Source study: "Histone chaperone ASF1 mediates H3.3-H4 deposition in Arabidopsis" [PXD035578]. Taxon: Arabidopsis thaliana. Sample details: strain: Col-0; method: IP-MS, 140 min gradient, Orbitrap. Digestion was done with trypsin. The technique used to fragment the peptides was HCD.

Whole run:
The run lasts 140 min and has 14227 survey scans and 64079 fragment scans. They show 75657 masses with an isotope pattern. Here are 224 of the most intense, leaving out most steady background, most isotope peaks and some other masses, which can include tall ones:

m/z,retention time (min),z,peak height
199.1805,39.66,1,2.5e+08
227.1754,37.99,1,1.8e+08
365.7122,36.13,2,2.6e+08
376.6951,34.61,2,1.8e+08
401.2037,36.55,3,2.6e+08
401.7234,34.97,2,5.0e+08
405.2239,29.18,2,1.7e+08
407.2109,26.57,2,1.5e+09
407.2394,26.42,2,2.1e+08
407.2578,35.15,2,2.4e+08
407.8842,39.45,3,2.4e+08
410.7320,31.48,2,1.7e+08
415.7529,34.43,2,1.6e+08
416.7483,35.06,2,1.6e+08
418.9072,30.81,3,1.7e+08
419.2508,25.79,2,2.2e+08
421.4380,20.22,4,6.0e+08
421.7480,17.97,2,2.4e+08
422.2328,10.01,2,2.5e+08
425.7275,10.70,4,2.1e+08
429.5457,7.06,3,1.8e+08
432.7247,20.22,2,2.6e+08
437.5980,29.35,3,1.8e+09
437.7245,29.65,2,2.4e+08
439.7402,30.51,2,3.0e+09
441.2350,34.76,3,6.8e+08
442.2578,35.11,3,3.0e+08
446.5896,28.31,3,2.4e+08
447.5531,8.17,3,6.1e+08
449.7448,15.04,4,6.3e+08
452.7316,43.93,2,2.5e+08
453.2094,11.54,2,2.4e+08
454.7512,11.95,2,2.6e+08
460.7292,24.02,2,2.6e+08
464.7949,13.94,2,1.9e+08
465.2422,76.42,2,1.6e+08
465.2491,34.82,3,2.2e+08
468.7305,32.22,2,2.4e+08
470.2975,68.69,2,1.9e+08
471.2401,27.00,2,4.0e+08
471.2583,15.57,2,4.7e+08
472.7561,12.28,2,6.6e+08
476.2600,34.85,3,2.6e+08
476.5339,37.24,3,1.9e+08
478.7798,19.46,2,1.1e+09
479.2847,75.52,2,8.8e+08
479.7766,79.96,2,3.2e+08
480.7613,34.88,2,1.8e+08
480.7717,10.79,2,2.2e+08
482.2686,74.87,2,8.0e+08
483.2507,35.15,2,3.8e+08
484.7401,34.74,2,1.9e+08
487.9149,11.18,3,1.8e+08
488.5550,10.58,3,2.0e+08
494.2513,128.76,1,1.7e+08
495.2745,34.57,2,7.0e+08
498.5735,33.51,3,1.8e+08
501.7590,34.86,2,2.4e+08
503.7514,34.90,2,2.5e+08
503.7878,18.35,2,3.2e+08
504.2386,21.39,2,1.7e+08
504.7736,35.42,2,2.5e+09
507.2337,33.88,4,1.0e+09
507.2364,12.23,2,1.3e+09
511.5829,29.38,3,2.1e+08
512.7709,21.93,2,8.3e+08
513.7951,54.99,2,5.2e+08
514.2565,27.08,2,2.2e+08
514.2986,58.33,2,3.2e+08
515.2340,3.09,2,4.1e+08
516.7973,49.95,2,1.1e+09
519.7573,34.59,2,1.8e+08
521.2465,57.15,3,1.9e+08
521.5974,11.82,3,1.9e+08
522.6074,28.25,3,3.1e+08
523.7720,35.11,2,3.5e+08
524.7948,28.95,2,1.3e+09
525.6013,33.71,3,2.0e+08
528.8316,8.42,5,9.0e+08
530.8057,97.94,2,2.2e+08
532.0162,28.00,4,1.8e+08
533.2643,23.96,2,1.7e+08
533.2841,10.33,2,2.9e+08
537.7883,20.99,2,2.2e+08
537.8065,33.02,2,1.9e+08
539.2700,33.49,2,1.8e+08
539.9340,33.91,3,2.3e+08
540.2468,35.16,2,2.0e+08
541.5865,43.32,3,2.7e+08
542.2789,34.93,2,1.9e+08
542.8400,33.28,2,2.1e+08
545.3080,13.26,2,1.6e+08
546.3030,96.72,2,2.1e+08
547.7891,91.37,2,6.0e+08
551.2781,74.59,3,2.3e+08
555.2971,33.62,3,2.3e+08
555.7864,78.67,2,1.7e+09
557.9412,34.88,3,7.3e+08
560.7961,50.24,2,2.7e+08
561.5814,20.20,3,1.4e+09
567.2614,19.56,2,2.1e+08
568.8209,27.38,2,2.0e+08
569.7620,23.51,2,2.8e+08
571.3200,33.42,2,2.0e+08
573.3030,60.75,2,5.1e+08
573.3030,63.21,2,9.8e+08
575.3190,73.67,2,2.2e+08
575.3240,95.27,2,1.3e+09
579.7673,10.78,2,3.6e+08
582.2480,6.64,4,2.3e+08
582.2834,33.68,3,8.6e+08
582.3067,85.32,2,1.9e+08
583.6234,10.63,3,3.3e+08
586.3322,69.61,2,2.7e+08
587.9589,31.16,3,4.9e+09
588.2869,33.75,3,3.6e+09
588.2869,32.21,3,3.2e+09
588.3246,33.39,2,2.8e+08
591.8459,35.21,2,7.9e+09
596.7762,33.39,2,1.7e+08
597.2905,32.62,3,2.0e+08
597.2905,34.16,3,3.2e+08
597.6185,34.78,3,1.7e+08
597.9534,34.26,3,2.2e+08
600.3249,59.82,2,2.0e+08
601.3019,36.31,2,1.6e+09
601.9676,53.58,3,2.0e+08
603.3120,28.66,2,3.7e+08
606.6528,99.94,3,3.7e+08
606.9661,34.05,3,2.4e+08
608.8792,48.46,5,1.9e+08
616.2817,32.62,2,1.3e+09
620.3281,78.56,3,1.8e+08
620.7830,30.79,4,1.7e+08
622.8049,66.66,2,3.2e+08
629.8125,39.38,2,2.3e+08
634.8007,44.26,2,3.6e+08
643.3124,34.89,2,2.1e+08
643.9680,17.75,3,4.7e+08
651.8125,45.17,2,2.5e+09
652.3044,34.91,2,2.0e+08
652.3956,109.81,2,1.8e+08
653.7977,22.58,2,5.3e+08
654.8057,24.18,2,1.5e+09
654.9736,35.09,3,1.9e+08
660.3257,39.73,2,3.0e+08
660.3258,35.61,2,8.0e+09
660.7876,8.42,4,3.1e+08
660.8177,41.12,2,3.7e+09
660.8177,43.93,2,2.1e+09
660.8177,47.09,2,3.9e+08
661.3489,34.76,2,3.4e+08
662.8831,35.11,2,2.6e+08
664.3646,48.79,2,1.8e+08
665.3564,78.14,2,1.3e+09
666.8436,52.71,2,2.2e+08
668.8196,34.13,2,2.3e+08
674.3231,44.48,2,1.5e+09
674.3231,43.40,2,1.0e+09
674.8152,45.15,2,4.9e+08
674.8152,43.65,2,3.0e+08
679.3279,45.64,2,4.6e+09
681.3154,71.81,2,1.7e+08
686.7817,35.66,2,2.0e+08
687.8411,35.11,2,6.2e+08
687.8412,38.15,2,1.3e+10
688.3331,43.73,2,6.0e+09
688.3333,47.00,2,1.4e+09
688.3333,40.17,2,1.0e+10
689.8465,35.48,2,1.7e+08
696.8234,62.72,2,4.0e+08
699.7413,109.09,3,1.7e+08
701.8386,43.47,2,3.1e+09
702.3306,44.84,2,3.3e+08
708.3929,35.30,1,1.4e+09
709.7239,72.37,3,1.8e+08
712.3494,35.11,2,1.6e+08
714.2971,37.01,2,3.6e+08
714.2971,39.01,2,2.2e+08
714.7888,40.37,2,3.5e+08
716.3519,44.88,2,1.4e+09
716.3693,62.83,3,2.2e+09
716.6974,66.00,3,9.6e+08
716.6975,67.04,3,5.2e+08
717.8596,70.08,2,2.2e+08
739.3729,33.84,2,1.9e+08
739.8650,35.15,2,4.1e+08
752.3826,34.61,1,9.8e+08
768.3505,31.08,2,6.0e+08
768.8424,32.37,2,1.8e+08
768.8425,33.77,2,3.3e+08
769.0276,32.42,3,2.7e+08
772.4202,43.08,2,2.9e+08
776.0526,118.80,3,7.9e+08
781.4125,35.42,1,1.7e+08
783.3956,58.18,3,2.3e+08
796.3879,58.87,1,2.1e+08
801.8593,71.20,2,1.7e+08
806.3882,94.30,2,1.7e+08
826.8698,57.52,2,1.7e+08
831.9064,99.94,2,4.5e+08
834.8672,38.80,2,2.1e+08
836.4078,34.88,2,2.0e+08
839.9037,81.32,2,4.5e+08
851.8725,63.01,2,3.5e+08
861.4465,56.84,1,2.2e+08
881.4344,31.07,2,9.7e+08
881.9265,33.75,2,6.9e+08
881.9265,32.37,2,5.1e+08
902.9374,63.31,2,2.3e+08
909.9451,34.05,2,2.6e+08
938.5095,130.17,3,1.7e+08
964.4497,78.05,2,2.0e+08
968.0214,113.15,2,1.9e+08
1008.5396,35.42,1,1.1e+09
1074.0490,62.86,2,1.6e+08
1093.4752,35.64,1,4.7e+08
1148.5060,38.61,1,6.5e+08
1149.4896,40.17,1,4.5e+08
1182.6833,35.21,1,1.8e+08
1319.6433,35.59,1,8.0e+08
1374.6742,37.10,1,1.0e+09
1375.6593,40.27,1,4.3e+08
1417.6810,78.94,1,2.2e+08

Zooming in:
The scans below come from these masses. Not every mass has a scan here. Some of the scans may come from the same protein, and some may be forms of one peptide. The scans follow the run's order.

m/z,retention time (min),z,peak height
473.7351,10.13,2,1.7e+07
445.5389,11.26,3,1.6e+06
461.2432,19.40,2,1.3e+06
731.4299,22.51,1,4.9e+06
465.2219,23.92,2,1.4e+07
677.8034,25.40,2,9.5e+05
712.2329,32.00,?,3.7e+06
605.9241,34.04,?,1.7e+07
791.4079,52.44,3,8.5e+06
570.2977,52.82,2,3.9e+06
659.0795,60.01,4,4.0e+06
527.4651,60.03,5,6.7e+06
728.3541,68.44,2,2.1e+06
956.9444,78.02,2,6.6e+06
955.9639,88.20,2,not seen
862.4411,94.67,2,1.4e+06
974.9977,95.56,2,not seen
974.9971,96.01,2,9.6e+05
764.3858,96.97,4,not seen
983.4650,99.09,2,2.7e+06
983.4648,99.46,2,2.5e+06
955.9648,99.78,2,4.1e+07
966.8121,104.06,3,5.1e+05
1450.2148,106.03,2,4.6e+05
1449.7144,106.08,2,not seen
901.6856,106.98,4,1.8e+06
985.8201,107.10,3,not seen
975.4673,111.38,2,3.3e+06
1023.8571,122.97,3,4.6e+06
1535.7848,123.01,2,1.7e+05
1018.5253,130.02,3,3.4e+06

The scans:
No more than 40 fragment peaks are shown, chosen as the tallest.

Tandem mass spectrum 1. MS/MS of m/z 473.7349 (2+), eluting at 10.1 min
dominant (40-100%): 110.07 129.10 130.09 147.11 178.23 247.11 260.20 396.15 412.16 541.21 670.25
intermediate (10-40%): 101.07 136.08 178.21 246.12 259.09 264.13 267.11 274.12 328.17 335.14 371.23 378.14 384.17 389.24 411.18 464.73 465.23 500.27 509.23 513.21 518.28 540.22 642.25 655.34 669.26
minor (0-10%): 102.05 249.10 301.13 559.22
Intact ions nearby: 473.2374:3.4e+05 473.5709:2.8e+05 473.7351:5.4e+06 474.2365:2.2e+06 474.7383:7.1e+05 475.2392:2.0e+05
Peak assignments: 101.07: a1; 102.05: Imm-E; 110.07: Imm-H; 129.10: y1-H2O; 130.09: y1-NH3; 136.08: Imm-Y; 147.11: y1; 249.10: int(HE-H2O); 259.09: int(EE); 260.20: y2; 264.13: a2; 267.11: int(HE); 274.12: b2-H2O; 301.13: int(YH); 328.17: y5²⁺; 335.14: b5-H2O²⁺; 371.23: y3-H2O; 378.14: int(HEE-H2O); 389.24: y3; 396.15: int(HEE); 411.18: b3-H2O; 412.16: b3-NH3; 464.73: precursor-H2O²⁺; 465.23: precursor-NH3²⁺; 500.27: y4-H2O; 509.23: int(HEEL); 518.28: y4; 540.22: b4-H2O; 541.21: b4-NH3; 559.22: int(YHEE); 655.34: y5; 669.26: b5-H2O; 670.25: b5-NH3
Best candidate: QYHEELK (prob. 99%)
Source protein: Pescadillo homolog (PES, Q9LYK7)

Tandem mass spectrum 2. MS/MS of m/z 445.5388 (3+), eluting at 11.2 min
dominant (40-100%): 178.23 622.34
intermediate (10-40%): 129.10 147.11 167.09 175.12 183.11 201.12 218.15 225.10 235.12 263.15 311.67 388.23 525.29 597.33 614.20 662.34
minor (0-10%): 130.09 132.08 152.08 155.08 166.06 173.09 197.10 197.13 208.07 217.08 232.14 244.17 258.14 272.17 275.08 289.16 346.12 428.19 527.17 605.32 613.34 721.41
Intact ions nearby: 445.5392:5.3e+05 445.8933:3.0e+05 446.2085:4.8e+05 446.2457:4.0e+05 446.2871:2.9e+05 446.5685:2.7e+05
Peak assignments: 175.12: y1; 197.10: a2; 225.10: b2; 263.15: y4²⁺; 289.16: y2; 311.67: y5²⁺; 388.23: y3; 525.29: y4; 527.17: int(HNC(+57.02)D); 605.32: y5-NH3; 614.20: b5; 622.34: y5; 721.41: y6
Best candidate: SHNC(+57.02)DVPHVNR (prob. 99%)
Source protein: Eukaryotic translation initiation factor 5A-2 (ELF5A-2, Q93VP3) (or a close relative)

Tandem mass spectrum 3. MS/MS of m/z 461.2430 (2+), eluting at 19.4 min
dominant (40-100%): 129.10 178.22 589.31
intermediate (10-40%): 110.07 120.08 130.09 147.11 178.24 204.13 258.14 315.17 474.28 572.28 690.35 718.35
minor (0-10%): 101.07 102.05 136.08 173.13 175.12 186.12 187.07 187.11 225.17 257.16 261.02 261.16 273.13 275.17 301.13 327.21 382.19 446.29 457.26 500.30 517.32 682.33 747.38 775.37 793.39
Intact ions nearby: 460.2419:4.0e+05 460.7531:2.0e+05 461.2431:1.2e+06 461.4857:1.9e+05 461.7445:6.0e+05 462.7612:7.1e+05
Peak assignments: 102.05: Imm-E; 120.08: Imm-F; 129.10: y1-H2O; 130.09: y1-NH3; 147.11: y1; 186.12: y2-H2O; 187.11: y2-NH3; 204.13: y2; 315.17: y3-H2O; 327.21: b3; 446.29: a4; 457.26: b4-NH3; 474.28: b4; 572.28: b5-NH3; 589.31: b5; 690.35: a6; 718.35: b6; 747.38: a7; 775.37: b7
Best candidate: RLGFDEGK (prob. 99%)
Source protein: Eukaryotic translation initiation factor 5A-2 (ELF5A-2, Q93VP3)

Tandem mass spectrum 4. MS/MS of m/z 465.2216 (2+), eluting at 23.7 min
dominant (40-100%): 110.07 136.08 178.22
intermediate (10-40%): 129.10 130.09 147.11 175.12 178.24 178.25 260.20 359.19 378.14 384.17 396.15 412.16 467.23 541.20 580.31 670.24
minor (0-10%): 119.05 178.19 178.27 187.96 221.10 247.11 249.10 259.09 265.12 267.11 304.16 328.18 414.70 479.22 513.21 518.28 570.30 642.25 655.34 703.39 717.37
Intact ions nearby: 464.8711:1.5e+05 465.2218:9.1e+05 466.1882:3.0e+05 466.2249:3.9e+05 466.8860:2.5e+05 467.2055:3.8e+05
Against scan 1, the neutral mass is about 17.03 Da lighter. Recurring here: that scan's y1, y2, y4, y5 and y5²⁺.
Peak assignments: 110.07: Imm-H; 129.10: y1-H2O; 130.09: y1-NH3; 136.08: Imm-Y; 147.11: y1; 247.11: a2; 249.10: int(HE-H2O); 259.09: int(EE); 260.20: y2; 267.11: int(HE); 328.18: y5²⁺; 378.14: int(HEE-H2O); 384.17: a3; 396.15: int(HEE); 412.16: b3; 513.21: a4; 518.28: y4; 541.20: b4; 642.25: a5; 655.34: y5; 670.24: b5
Best candidate: (-17.03)-QYHEELK (prob. 99%)
Source protein: Pescadillo homolog (PES, Q9LYK7)

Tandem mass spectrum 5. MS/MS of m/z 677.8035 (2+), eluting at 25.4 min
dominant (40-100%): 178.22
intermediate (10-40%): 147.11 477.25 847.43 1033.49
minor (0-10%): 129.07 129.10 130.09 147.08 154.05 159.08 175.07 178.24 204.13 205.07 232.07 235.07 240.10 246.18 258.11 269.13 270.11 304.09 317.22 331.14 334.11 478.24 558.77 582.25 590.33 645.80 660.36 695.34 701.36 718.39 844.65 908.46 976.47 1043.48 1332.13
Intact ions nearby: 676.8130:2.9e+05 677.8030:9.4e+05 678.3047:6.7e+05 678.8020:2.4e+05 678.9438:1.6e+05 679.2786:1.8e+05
Peak assignments: 129.10: y1-H2O; 130.09: y1-NH3; 147.08: a2; 147.11: y1; 175.07: b2; 246.18: y2; 258.11: b3-CH4SO; 317.22: y3; 331.14: int(C(+57.02)AV); 334.11: int(M(+15.99)GE); 477.25: y4; 582.25: y10-NH3²⁺; 590.33: y5; 645.80: precursor-CH4SO²⁺; 701.36: y6-NH3; 718.39: y6; 847.43: y7; 976.47: y8; 1033.49: y9
Best candidate: SSM(+15.99)GEEQIC(+57.02)AVK (prob. 99%)
Source protein: Eukaryotic translation initiation factor 5A-2 (ELF5A-2, Q93VP3)

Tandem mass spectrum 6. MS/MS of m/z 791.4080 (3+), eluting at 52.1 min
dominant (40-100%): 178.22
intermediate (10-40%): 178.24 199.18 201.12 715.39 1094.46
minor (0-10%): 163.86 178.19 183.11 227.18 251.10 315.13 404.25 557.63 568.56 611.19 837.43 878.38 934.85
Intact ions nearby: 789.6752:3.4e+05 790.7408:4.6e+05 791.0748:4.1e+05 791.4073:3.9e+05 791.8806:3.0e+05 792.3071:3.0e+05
Peak assignments: none
Best candidate: unassigned

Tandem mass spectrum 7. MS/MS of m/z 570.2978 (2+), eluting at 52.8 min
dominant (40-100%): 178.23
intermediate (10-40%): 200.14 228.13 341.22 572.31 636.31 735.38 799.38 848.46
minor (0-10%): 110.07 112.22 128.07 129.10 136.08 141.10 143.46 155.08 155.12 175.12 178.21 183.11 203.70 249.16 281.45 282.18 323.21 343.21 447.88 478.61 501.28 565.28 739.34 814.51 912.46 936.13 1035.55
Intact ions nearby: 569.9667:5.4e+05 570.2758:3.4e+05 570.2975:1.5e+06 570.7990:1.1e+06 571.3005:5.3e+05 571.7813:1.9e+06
Peak assignments: 136.08: Imm-Y; 175.12: y1; 200.14: a2; 228.13: b2; 323.21: b3-H2O; 341.22: b3; 501.28: y5-CH4SO; 565.28: y5; 572.31: y6-CH4SO; 636.31: y6; 735.38: y7-CH4SO; 799.38: y7; 848.46: y8-CH4SO; 912.46: y8
Best candidate: NLLYAGVM(+15.99)SR (prob. 99%)
Source protein: Pescadillo homolog (PES, Q9LYK7)

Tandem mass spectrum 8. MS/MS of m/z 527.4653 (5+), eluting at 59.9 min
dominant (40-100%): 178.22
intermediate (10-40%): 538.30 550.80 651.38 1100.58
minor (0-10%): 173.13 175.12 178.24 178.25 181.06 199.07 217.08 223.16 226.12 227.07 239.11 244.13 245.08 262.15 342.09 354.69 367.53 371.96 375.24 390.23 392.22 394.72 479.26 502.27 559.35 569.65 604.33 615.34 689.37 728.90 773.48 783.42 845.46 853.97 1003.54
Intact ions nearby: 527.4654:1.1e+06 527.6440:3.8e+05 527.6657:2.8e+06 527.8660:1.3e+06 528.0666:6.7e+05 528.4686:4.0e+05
Peak assignments: 175.12: y1; 217.08: a2; 227.07: b2-H2O; 239.11: int(TH); 244.13: int(DK); 245.08: b2; 262.15: y2; 342.09: b3-H2O; 367.53: y10³⁺; 375.24: y3; 394.72: y6²⁺; 479.26: int(HIID); 502.27: y9²⁺; 538.30: y4; 550.80: y10²⁺; 569.65: y15³⁺; 615.34: y16³⁺; 651.38: y5; 728.90: y13²⁺; 845.46: y7; 853.97: y15²⁺; 1003.54: y9; 1100.58: y10
Best candidate: EDDESITHHIIDKPSAGHLYLSR (prob. 99%)
Source protein: Pescadillo homolog (PES, Q9LYK7)

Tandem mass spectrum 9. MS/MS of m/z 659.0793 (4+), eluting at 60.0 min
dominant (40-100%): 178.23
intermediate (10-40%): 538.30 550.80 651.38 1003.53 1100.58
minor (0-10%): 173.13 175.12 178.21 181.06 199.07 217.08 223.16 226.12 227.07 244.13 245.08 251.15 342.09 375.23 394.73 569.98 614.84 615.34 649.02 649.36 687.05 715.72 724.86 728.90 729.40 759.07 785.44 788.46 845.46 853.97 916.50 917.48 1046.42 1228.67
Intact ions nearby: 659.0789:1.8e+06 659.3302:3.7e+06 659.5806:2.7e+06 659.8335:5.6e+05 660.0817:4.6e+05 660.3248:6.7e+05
Same neutral mass as scan 8, in a different charge state and at about the same time. The peaks in common include that scan's y6²⁺, y7, y9, y10, y10²⁺, y13²⁺, y15²⁺ and y16³⁺.
Peak assignments: 175.12: y1; 217.08: a2; 223.16: int(HI-CO); 227.07: b2-H2O; 244.13: int(DK); 245.08: b2; 251.15: int(HI); 342.09: b3-H2O; 375.23: y3; 394.73: y6²⁺; 538.30: y4; 550.80: y10²⁺; 614.84: y11²⁺; 615.34: y16³⁺; 649.02: y17³⁺; 649.36: y17³⁺+i; 651.38: y5; 715.72: y19³⁺; 728.90: y13²⁺; 729.40: y13²⁺+i; 785.44: y14²⁺; 845.46: y7; 853.97: y15²⁺; 916.50: y8; 1003.53: y9; 1046.42: b9-H2O; 1100.58: y10; 1228.67: y11
Best candidate: EDDESITHHIIDKPSAGHLYLSR (prob. 99%)
Source protein: Pescadillo homolog (PES, Q9LYK7)

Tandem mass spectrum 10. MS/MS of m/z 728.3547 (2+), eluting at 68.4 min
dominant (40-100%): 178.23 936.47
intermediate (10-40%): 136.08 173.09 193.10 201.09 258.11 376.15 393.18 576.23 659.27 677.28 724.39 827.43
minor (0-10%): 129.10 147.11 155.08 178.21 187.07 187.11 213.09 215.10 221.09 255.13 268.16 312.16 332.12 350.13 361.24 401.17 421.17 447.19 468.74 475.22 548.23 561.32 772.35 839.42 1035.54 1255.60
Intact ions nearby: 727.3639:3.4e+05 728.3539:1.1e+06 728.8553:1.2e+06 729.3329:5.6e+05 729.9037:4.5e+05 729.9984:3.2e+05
Peak assignments: 129.10: y1-H2O; 136.08: Imm-Y; 147.11: y1; 173.09: a2; 187.07: int(EG); 193.10: int(GY-CO); 201.09: b2; 213.09: int(PD); 221.09: int(GY); 258.11: b3; 312.16: int(VPD); 332.12: int(EGY-H2O); 350.13: int(EGY); 361.24: y3; 376.15: int(PDY); 393.18: a4; 421.17: b4; 468.74: y8²⁺; 475.22: int(YVPD); 561.32: y5; 576.23: int(PDYAE); 677.28: int(PDYAET); 724.39: y6; 839.42: y7; 936.47: y8; 1035.54: y9
Best candidate: AEGYVPDYAETIK (prob. 99%)
Source protein: Pescadillo homolog (PES, Q9LYK7)

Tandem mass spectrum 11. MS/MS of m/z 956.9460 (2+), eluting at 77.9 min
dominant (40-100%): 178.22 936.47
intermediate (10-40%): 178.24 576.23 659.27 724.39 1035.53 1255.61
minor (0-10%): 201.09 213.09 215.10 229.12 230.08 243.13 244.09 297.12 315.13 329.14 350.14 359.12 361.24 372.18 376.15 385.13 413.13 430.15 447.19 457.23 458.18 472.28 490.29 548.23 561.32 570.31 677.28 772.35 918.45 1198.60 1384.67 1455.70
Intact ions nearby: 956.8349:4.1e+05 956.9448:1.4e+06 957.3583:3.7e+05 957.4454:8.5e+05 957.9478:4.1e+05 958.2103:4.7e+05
Relative to scan 10, this peptide measures about 457.18 Da heavier. Recurring here: scan 10's y3, y5, y6, y8 and y9.
Peak assignments: 215.10: b2; 297.12: int(NEA-H2O); 315.13: int(NEA); 329.14: b3; 350.14: int(EGY); 359.12: int(DNE); 361.24: y3; 376.15: int(PDY); 430.15: int(DNEA); 447.19: int(PDYA); 458.18: b4; 472.28: y4-H2O; 490.29: y4; 561.32: y5; 576.23: int(PDYAE); 677.28: int(PDYAET); 724.39: y6; 918.45: y8-H2O; 936.47: y8; 1035.53: y9; 1198.60: y10; 1255.61: y11; 1384.67: y12; 1455.70: y13
Best candidate: VDNEAEGYVPDYAETIK (prob. 99%)
Source protein: Pescadillo homolog (PES, Q9LYK7)

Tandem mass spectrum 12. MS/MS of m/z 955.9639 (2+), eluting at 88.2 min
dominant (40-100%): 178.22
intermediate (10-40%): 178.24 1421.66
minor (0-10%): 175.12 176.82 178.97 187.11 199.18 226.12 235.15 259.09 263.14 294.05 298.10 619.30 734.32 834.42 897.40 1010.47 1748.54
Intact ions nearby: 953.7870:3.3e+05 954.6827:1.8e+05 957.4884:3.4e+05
Peak assignments: 175.12: y1; 235.15: a2; 263.14: b2; 619.30: y5; 734.32: y6; 897.40: y7; 1010.47: y8; 1421.66: y11
Best candidate: VYVQPQWIYDC(+57.02)VNAR (prob. 99%)
Source protein: Pescadillo homolog (PES, Q9LYK7)

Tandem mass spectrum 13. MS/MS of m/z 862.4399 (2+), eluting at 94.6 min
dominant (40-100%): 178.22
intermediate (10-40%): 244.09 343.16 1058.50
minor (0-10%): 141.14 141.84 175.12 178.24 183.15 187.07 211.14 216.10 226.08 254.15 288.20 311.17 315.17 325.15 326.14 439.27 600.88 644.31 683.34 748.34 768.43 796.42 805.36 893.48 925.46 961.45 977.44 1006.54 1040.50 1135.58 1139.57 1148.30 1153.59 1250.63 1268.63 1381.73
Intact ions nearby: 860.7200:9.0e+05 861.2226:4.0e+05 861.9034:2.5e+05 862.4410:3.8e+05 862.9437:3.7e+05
Peak assignments: 183.15: int(LP-CO); 211.14: int(LP); 216.10: a2; 226.08: b2-H2O; 244.09: b2; 254.15: int(PGV); 315.17: a3; 325.15: b3-H2O; 326.14: b3-NH3; 343.16: b3; 439.27: int(PGVGK); 748.34: y6; 796.42: y15-H2O²⁺; 805.36: y7; 961.45: y9; 1040.50: y10-H2O; 1058.50: y10; 1153.59: y11-H2O; 1250.63: y12-H2O; 1268.63: y12; 1381.73: y13
Best candidate: NEVLPLPGVGKEDLED (prob. 90%)
Source protein: Pescadillo homolog (PES, Q9LYK7)

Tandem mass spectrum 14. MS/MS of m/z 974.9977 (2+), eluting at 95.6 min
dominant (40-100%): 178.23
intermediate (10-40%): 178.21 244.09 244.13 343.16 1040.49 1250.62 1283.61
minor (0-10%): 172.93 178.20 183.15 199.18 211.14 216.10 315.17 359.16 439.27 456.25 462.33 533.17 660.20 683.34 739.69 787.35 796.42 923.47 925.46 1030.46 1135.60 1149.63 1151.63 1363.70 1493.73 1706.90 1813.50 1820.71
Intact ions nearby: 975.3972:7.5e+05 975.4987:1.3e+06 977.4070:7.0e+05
Relative to scan 13, this peptide measures about 225.12 Da heavier. Recurring here: scan 13's b2 and b3. Shifted by that mass: that scan's y7 to 1030.46 (y9 here), y10 to 1283.61 (y12 here).
Peak assignments: 216.10: a2; 244.09: b2; 244.13: y2; 315.17: a3; 343.16: b3; 439.27: int(PGVGK); 456.25: b4; 1030.46: y9; 1283.61: y12
Best candidate: NEVLPLPGVGKEDLEDPQ (prob. 90%)
Source protein: Pescadillo homolog (PES, Q9LYK7)

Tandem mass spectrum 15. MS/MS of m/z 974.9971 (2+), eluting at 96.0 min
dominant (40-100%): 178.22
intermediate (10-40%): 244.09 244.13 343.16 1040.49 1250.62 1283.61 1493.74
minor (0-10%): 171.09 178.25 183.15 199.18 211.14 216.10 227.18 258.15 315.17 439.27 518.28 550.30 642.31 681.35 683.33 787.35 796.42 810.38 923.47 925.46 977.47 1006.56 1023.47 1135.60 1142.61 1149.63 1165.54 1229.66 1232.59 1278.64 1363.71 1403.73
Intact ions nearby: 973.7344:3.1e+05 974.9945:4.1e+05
Same precursor as scan 14 and at about the same time. Recurring here: scan 14's b2, b3, y2 and y12.
Peak assignments: 216.10: a2; 244.09: b2; 244.13: y2; 315.17: a3; 343.16: b3; 439.27: int(PGVGK); 642.31: y12²⁺; 1283.61: y12; 1493.74: y14
Best candidate: NEVLPLPGVGKEDLEDPQ (prob. 70%)
Source protein: Pescadillo homolog (PES, Q9LYK7), if the peptide is right

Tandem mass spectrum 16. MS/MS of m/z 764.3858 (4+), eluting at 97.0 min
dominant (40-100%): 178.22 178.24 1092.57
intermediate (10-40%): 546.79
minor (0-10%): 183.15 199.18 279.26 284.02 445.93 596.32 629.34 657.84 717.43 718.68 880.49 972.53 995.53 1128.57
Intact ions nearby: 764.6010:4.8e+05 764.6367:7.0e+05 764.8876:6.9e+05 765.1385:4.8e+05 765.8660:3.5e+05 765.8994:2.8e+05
Peak assignments: 183.15: a2; 546.79: y9²⁺; 596.32: y10²⁺; 629.34: int(PPPHLS); 657.84: b12²⁺; 717.43: y6; 880.49: y7; 995.53: y8; 1092.57: y9
Best candidate: IPPPHLSPFVDNEAEGYVPDYAETIKR (prob. 60%)
Source protein: Pescadillo homolog (PES, Q9LYK7), if the peptide is right

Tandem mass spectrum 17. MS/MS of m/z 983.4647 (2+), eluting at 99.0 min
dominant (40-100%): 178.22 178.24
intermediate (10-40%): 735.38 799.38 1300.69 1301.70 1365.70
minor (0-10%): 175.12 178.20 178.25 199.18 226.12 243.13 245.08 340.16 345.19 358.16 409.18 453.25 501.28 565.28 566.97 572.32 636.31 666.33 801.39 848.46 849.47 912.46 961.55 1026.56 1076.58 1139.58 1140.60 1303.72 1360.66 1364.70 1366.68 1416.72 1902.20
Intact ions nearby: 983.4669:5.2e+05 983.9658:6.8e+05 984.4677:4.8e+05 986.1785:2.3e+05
Against scan 7, this peptide measures about 826.33 Da heavier. Shared peaks include scan 7's y1, y5, y6, y7 and y8.
Peak assignments: 175.12: y1; 245.08: b2; 340.16: b3-H2O; 345.19: y3-CH4SO; 358.16: b3; 409.18: y3; 501.28: y5-CH4SO; 565.28: y5; 572.32: y6-CH4SO; 636.31: y6; 735.38: y7-CH4SO; 799.38: y7; 848.46: y8-CH4SO; 849.47: y8-CH4SO+i; 912.46: y8; 961.55: y9-CH4SO; 1139.58: y10; 1364.70: y12
Best candidate: EDLEDPQNLLYAGVM(+15.99)SR (prob. 99%)
Source protein: Pescadillo homolog (PES, Q9LYK7)

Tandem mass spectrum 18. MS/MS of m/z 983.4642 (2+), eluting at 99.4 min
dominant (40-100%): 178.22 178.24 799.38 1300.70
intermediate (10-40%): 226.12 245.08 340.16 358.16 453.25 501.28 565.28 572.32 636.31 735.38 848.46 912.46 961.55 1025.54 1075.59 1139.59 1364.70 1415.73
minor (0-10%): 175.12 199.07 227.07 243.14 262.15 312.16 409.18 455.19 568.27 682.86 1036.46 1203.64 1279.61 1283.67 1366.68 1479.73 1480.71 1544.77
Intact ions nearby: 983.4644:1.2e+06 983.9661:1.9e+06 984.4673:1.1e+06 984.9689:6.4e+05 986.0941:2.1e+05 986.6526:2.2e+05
The same precursor as scan 17 and at about the same time. Shared peaks include that scan's y1, y3, y5, y6, y7, y8, y10 and y12.
Peak assignments: 175.12: y1; 227.07: b2-H2O; 245.08: b2; 262.15: y2; 340.16: int(PQN); 358.16: b3; 409.18: y3; 453.25: int(PQNL); 455.19: int(DPQN); 501.28: y5-CH4SO; 565.28: y5; 572.32: y6-CH4SO; 636.31: y6; 682.86: y12²⁺; 735.38: y7-CH4SO; 799.38: y7; 848.46: y8-CH4SO; 912.46: y8; 961.55: y9-CH4SO; 1025.54: y9; 1036.46: b9-H2O; 1075.59: y10-CH4SO; 1139.59: y10; 1203.64: y11-CH4SO; 1300.70: y12-CH4SO; 1364.70: y12; 1415.73: y13-CH4SO; 1479.73: y13; 1544.77: y14-CH4SO
Best candidate: EDLEDPQNLLYAGVM(+15.99)SR (prob. 99%)
Source protein: Pescadillo homolog (PES, Q9LYK7)

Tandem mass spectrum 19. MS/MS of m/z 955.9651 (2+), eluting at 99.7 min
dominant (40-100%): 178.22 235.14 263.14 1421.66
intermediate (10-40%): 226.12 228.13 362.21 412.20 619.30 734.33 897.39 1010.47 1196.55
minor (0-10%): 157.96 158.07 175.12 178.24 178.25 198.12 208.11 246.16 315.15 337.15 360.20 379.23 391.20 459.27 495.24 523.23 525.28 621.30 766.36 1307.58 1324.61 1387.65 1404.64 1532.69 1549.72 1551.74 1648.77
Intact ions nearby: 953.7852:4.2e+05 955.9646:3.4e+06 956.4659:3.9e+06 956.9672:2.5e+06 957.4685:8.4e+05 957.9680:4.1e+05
The same precursor as scan 12, but 12 min later. Recurring here: that scan's b2, y1, y5, y6, y7, y8 and y11.
Peak assignments: 175.12: y1; 198.12: int(QP-CO); 226.12: int(QP); 228.13: int(VQ); 235.14: a2; 246.16: y2; 263.14: b2; 315.15: int(QW); 360.20: y3; 362.21: b3; 391.20: int(YVQ); 412.20: int(PQW); 459.27: y4; 525.28: int(PQWI); 619.30: y5; 734.33: y6; 766.36: y12-H2O²⁺; 897.39: y7; 1010.47: y8; 1196.55: y9; 1307.58: y10-NH3; 1324.61: y10; 1404.64: y11-NH3; 1421.66: y11; 1532.69: y12-NH3; 1549.72: y12; 1551.74: b12
Best candidate: VYVQPQWIYDC(+57.02)VNAR (prob. 99%)
Source protein: Pescadillo homolog (PES, Q9LYK7)

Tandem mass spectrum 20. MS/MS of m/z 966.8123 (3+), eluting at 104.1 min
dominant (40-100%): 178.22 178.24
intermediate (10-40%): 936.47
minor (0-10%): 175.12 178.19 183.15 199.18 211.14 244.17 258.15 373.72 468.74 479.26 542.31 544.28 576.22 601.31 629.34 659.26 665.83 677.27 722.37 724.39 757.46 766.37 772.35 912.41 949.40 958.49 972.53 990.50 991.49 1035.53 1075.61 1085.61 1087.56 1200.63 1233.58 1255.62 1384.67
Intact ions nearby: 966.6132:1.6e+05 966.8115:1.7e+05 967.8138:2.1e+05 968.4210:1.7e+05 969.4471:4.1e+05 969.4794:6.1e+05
Relative to scan 11, the neutral mass is about 985.54 Da heavier. The peaks in common include scan 11's y6, y8, y9, y11 and y12. Shifted by that mass: scan 11's b2 to 1200.63 (b11 here).
Peak assignments: 183.15: a2; 211.14: b2; 468.74: y8²⁺; 542.31: b5; 629.34: int(PPPHLS); 677.27: int(PDYAET); 722.37: b13²⁺; 724.39: y6; 936.47: y8; 1035.53: y9; 1085.61: b10; 1200.63: b11; 1255.62: y11; 1384.67: y12
Best candidate: IPPPHLSPFVDNEAEGYVPDYAETIK (prob. 90%)
Source protein: Pescadillo homolog (PES, Q9LYK7)

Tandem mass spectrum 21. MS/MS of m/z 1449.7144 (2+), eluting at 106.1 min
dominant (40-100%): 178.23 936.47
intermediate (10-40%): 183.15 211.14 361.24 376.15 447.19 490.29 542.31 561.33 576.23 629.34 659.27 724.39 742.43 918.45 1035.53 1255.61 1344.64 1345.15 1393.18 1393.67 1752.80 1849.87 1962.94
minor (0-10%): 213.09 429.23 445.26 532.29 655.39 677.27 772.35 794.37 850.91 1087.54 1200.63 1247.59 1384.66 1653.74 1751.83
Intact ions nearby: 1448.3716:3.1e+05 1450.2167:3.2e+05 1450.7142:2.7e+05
Same neutral mass as scan 20, in a different charge state, but 2 min later. The peaks in common include that scan's b2, b5, b11, y6, y8, y9, y11 and y12.
Peak assignments: 183.15: a2; 211.14: b2; 213.09: int(PD); 361.24: y3; 376.15: int(PDY); 429.23: int(PPPH); 445.26: int(PPHL); 447.19: int(PDYA); 490.29: y4; 532.29: int(PPHLS); 542.31: b5; 561.33: y5; 576.23: int(PDYAE); 629.34: int(PPPHLS); 655.39: b6; 677.27: int(PDYAET); 724.39: y6; 742.43: b7; 850.91: b16²⁺; 918.45: y8-H2O; 936.47: y8; 1035.53: y9; 1200.63: b11; 1247.59: y22²⁺; 1255.61: y11; 1344.64: y24²⁺; 1345.15: y24²⁺+i; 1384.66: y12; 1393.18: y25²⁺; 1393.67: y25²⁺+i; 1962.94: b18
Best candidate: IPPPHLSPFVDNEAEGYVPDYAETIK (prob. 99%)
Source protein: Pescadillo homolog (PES, Q9LYK7)

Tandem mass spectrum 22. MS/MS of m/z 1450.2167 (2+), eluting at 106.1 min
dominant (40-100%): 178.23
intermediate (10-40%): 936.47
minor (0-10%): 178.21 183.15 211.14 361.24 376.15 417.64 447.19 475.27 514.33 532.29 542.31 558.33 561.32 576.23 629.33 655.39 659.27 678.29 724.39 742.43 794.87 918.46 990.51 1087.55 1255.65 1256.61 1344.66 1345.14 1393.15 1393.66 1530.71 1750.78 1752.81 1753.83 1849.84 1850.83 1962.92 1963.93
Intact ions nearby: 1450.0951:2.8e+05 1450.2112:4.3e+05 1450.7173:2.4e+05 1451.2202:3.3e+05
Peak assignments: 183.15: a2; 211.14: b2; 361.24: y3; 542.31: b5; 561.32: y5; 655.39: b6; 724.39: y6; 742.43: b7; 918.46: y8-H2O; 936.47: y8; 1344.66: y24²⁺; 1393.15: y25²⁺; 1393.66: y25²⁺+i; 1962.92: b18; 1963.93: b18+i
Best candidate: IPPPHLSPFVDNEAEGYVPDYAETIK selected as M+1 (prob. 80%) / IPPPHLSPFVDN(+0.98)EAEGYVPDYAETIK (prob. 10%)
The 1 Da shift has two readings: isotope or deamidation.
Source protein: Pescadillo homolog (PES, Q9LYK7)

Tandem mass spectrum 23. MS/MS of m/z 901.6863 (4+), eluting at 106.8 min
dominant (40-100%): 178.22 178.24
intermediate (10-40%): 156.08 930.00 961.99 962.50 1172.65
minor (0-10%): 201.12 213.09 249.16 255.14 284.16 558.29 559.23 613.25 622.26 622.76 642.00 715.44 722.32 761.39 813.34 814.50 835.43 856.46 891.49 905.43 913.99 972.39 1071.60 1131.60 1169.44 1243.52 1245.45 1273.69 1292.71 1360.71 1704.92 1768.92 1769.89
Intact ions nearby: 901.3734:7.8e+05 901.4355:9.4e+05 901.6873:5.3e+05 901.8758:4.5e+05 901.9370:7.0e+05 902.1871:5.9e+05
Peak assignments: none
Best candidate: no reliable match

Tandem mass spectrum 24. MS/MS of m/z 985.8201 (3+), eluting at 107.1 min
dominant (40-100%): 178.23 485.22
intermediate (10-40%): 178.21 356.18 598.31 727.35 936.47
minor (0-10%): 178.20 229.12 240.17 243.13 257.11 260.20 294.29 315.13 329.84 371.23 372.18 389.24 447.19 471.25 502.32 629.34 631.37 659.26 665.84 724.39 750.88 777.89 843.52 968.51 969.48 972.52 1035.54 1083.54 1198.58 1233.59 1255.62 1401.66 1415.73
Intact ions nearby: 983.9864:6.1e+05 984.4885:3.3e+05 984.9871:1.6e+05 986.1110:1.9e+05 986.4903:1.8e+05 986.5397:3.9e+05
Peak assignments: 240.17: a2; 260.20: y2; 724.39: y6; 750.88: b13²⁺; 936.47: y8; 1035.54: y9; 1233.59: b22²⁺; 1255.62: y11
Best candidate: (+57.02)-IPPPHLSPFVDNEAEGYVPDYAETIK (prob. 25%) / IPPPH(+57.02)LSPFVDNEAEGYVPDYAETIK (prob. 5%)
Same sequence; the site is what is uncertain.
Source protein: Pescadillo homolog (PES, Q9LYK7), if the peptide is right

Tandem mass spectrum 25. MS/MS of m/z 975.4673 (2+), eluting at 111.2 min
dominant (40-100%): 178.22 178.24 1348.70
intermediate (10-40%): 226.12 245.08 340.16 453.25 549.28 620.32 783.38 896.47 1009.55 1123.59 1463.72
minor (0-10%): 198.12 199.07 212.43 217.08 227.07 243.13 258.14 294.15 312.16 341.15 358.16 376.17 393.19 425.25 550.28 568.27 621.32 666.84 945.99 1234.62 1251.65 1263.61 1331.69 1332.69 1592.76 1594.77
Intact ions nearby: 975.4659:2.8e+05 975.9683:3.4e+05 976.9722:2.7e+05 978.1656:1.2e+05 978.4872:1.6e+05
Relative to scan 18, this peptide measures about 15.99 Da lighter. Shared peaks include that scan's b2 and b3. Moved by the same mass: scan 18's y3 to 393.19, y5 to 549.28, y6 to 620.32, y7 to 783.38, y8 to 896.47.
Peak assignments: 198.12: int(PQ-CO); 217.08: a2; 226.12: int(PQ); 227.07: b2-H2O; 243.13: int(LE); 245.08: b2; 341.15: int(DPQ); 358.16: b3; 376.17: y3-NH3; 393.19: y3; 453.25: int(PQNL); 549.28: y5; 620.32: y6; 783.38: y7; 896.47: y8; 1009.55: y9; 1123.59: y10; 1234.62: y11-NH3; 1251.65: y11; 1348.70: y12; 1463.72: y13; 1592.76: y14
Best candidate: EDLEDPQNLLYAGVMSR (prob. 99%)
Source protein: Pescadillo homolog (PES, Q9LYK7)

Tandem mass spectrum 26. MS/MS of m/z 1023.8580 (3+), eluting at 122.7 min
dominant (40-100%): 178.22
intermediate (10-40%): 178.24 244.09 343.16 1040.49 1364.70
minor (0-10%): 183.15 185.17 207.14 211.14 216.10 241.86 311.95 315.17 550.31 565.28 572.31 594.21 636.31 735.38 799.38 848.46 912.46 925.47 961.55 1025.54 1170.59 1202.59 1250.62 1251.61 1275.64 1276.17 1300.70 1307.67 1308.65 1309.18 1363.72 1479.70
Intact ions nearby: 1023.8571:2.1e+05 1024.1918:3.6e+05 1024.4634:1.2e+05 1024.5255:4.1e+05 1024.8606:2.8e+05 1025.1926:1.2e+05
Relative to scan 17, this peptide measures about 1103.64 Da heavier. The peaks in common include scan 17's y5, y6, y7, y8 and y12.
Peak assignments: 216.10: a2; 244.09: b2; 315.17: a3; 343.16: b3; 565.28: y5; 572.31: y6-CH4SO; 636.31: y6; 735.38: y7-CH4SO; 799.38: y7; 848.46: y8-CH4SO; 912.46: y8; 961.55: y9-CH4SO; 1025.54: y9; 1170.59: y22-CH4SO²⁺; 1202.59: y22²⁺; 1250.62: y11-NH3; 1300.70: y12-CH4SO; 1307.67: y24²⁺; 1364.70: y12
Best candidate: NEVLPLPGVGKEDLEDPQNLLYAGVM(+15.99)SR (prob. 90%)
Source protein: Pescadillo homolog (PES, Q9LYK7)

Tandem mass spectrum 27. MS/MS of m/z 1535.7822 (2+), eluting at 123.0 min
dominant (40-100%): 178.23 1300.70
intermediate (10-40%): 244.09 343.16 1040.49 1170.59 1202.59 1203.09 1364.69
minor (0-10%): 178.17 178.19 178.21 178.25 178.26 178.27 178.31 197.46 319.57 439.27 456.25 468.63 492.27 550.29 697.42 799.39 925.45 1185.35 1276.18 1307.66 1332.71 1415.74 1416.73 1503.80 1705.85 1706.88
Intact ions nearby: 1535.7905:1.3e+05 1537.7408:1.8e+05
Peak assignments: 244.09: b2; 343.16: b3; 456.25: b4; 1170.59: y22-CH4SO²⁺; 1202.59: y22²⁺; 1203.09: y22²⁺+i; 1300.70: y12-CH4SO; 1307.66: y24²⁺; 1364.69: y12; 1705.85: b16
Best candidate: NEVLPLPGVGKEDLEDPQNLLYAGVM(+15.99)SR selected as M+1 (prob. 60%)
Source protein: Pescadillo homolog (PES, Q9LYK7), if the peptide is right

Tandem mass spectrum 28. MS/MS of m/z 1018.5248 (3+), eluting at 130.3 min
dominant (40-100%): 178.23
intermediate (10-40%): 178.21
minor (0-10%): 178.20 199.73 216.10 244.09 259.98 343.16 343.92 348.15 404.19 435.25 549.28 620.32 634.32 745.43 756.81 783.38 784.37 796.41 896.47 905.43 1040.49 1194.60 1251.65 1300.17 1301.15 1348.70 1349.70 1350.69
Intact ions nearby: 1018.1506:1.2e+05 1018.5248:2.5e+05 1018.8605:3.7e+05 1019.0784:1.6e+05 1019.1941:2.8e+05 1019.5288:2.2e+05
Compared with scan 26, this peptide measures about 16.00 Da lighter. Shared peaks include scan 26's b2 and b3. Shifted by that mass, divided by the ion's charge: scan 26's y5 to 549.28, y6 to 620.32, y7 to 783.38, y8 to 896.47, y22²⁺ to 1194.60.
Peak assignments: 216.10: a2; 244.09: b2; 343.16: b3; 549.28: y5; 620.32: y6; 745.43: b7-H2O; 783.38: y7; 896.47: y8; 1194.60: y22²⁺; 1251.65: y11; 1348.70: b13; 1349.70: b13+i
Best candidate: NEVLPLPGVGKEDLEDPQNLLYAGVMSR (prob. 90%)
Source protein: Pescadillo homolog (PES, Q9LYK7)

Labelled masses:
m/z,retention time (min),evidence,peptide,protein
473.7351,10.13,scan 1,QYHEELK,PES
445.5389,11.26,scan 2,SHNC(+57.02)DVPHVNR,ELF5A-2 (or a close relative)
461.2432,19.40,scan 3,RLGFDEGK,ELF5A-2
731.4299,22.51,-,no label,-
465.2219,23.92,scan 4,(-17.03)-QYHEELK,PES
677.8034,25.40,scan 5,SSM(+15.99)GEEQIC(+57.02)AVK,ELF5A-2
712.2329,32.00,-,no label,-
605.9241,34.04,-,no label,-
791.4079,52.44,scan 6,no label,-
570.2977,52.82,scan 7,NLLYAGVM(+15.99)SR,PES
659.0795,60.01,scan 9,EDDESITHHIIDKPSAGHLYLSR,PES
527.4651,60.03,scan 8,EDDESITHHIIDKPSAGHLYLSR,PES
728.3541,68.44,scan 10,AEGYVPDYAETIK,PES
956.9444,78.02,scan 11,VDNEAEGYVPDYAETIK,PES
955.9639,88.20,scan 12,VYVQPQWIYDC(+57.02)VNAR,PES
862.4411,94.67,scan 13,NEVLPLPGVGKEDLED,PES
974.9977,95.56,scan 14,NEVLPLPGVGKEDLEDPQ,PES
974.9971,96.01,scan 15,NEVLPLPGVGKEDLEDPQ (uncertain),"PES, if the peptide is right"
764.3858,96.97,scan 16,IPPPHLSPFVDNEAEGYVPDYAETIKR (uncertain),"PES, if the peptide is right"
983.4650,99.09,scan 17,EDLEDPQNLLYAGVM(+15.99)SR,PES
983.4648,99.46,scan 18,EDLEDPQNLLYAGVM(+15.99)SR,PES
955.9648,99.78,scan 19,VYVQPQWIYDC(+57.02)VNAR,PES
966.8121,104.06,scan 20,IPPPHLSPFVDNEAEGYVPDYAETIK,PES
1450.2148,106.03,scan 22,IPPPHLSPFVDNEAEGYVPDYAETIK selected as M+1 (uncertain),PES
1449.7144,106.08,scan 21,IPPPHLSPFVDNEAEGYVPDYAETIK,PES
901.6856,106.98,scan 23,no label,-
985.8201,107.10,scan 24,(+57.02)-IPPPHLSPFVDNEAEGYVPDYAETIK (only a guess),"PES, if the peptide is right"
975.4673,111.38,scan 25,EDLEDPQNLLYAGVMSR,PES
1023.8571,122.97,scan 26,NEVLPLPGVGKEDLEDPQNLLYAGVM(+15.99)SR,PES
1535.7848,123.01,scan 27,NEVLPLPGVGKEDLEDPQNLLYAGVM(+15.99)SR selected as M+1 (uncertain),"PES, if the peptide is right"
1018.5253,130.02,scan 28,NEVLPLPGVGKEDLEDPQNLLYAGVMSR,PES

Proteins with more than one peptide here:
- Scans 1, 4, 7, 8, 9, 10, 11, 12, 13, 14, 17, 18, 19, 20, 21, 22, 25, 26 and 28: 11 peptides of Pescadillo homolog (PES, Q9LYK7). These scans cover residues 375-412, 425-450, 458-485 and 504-510 of its 590 residues. Scans 15, 16, 24 and 27 may belong here too.
- Scans 2, 3 and 5: 3 peptides of Eukaryotic translation initiation factor 5A-2 (ELF5A-2, Q93VP3). These scans cover residues 77-87, 127-134 and 142-153 of its 159 residues. 1 of the peptides could also come from a close relative.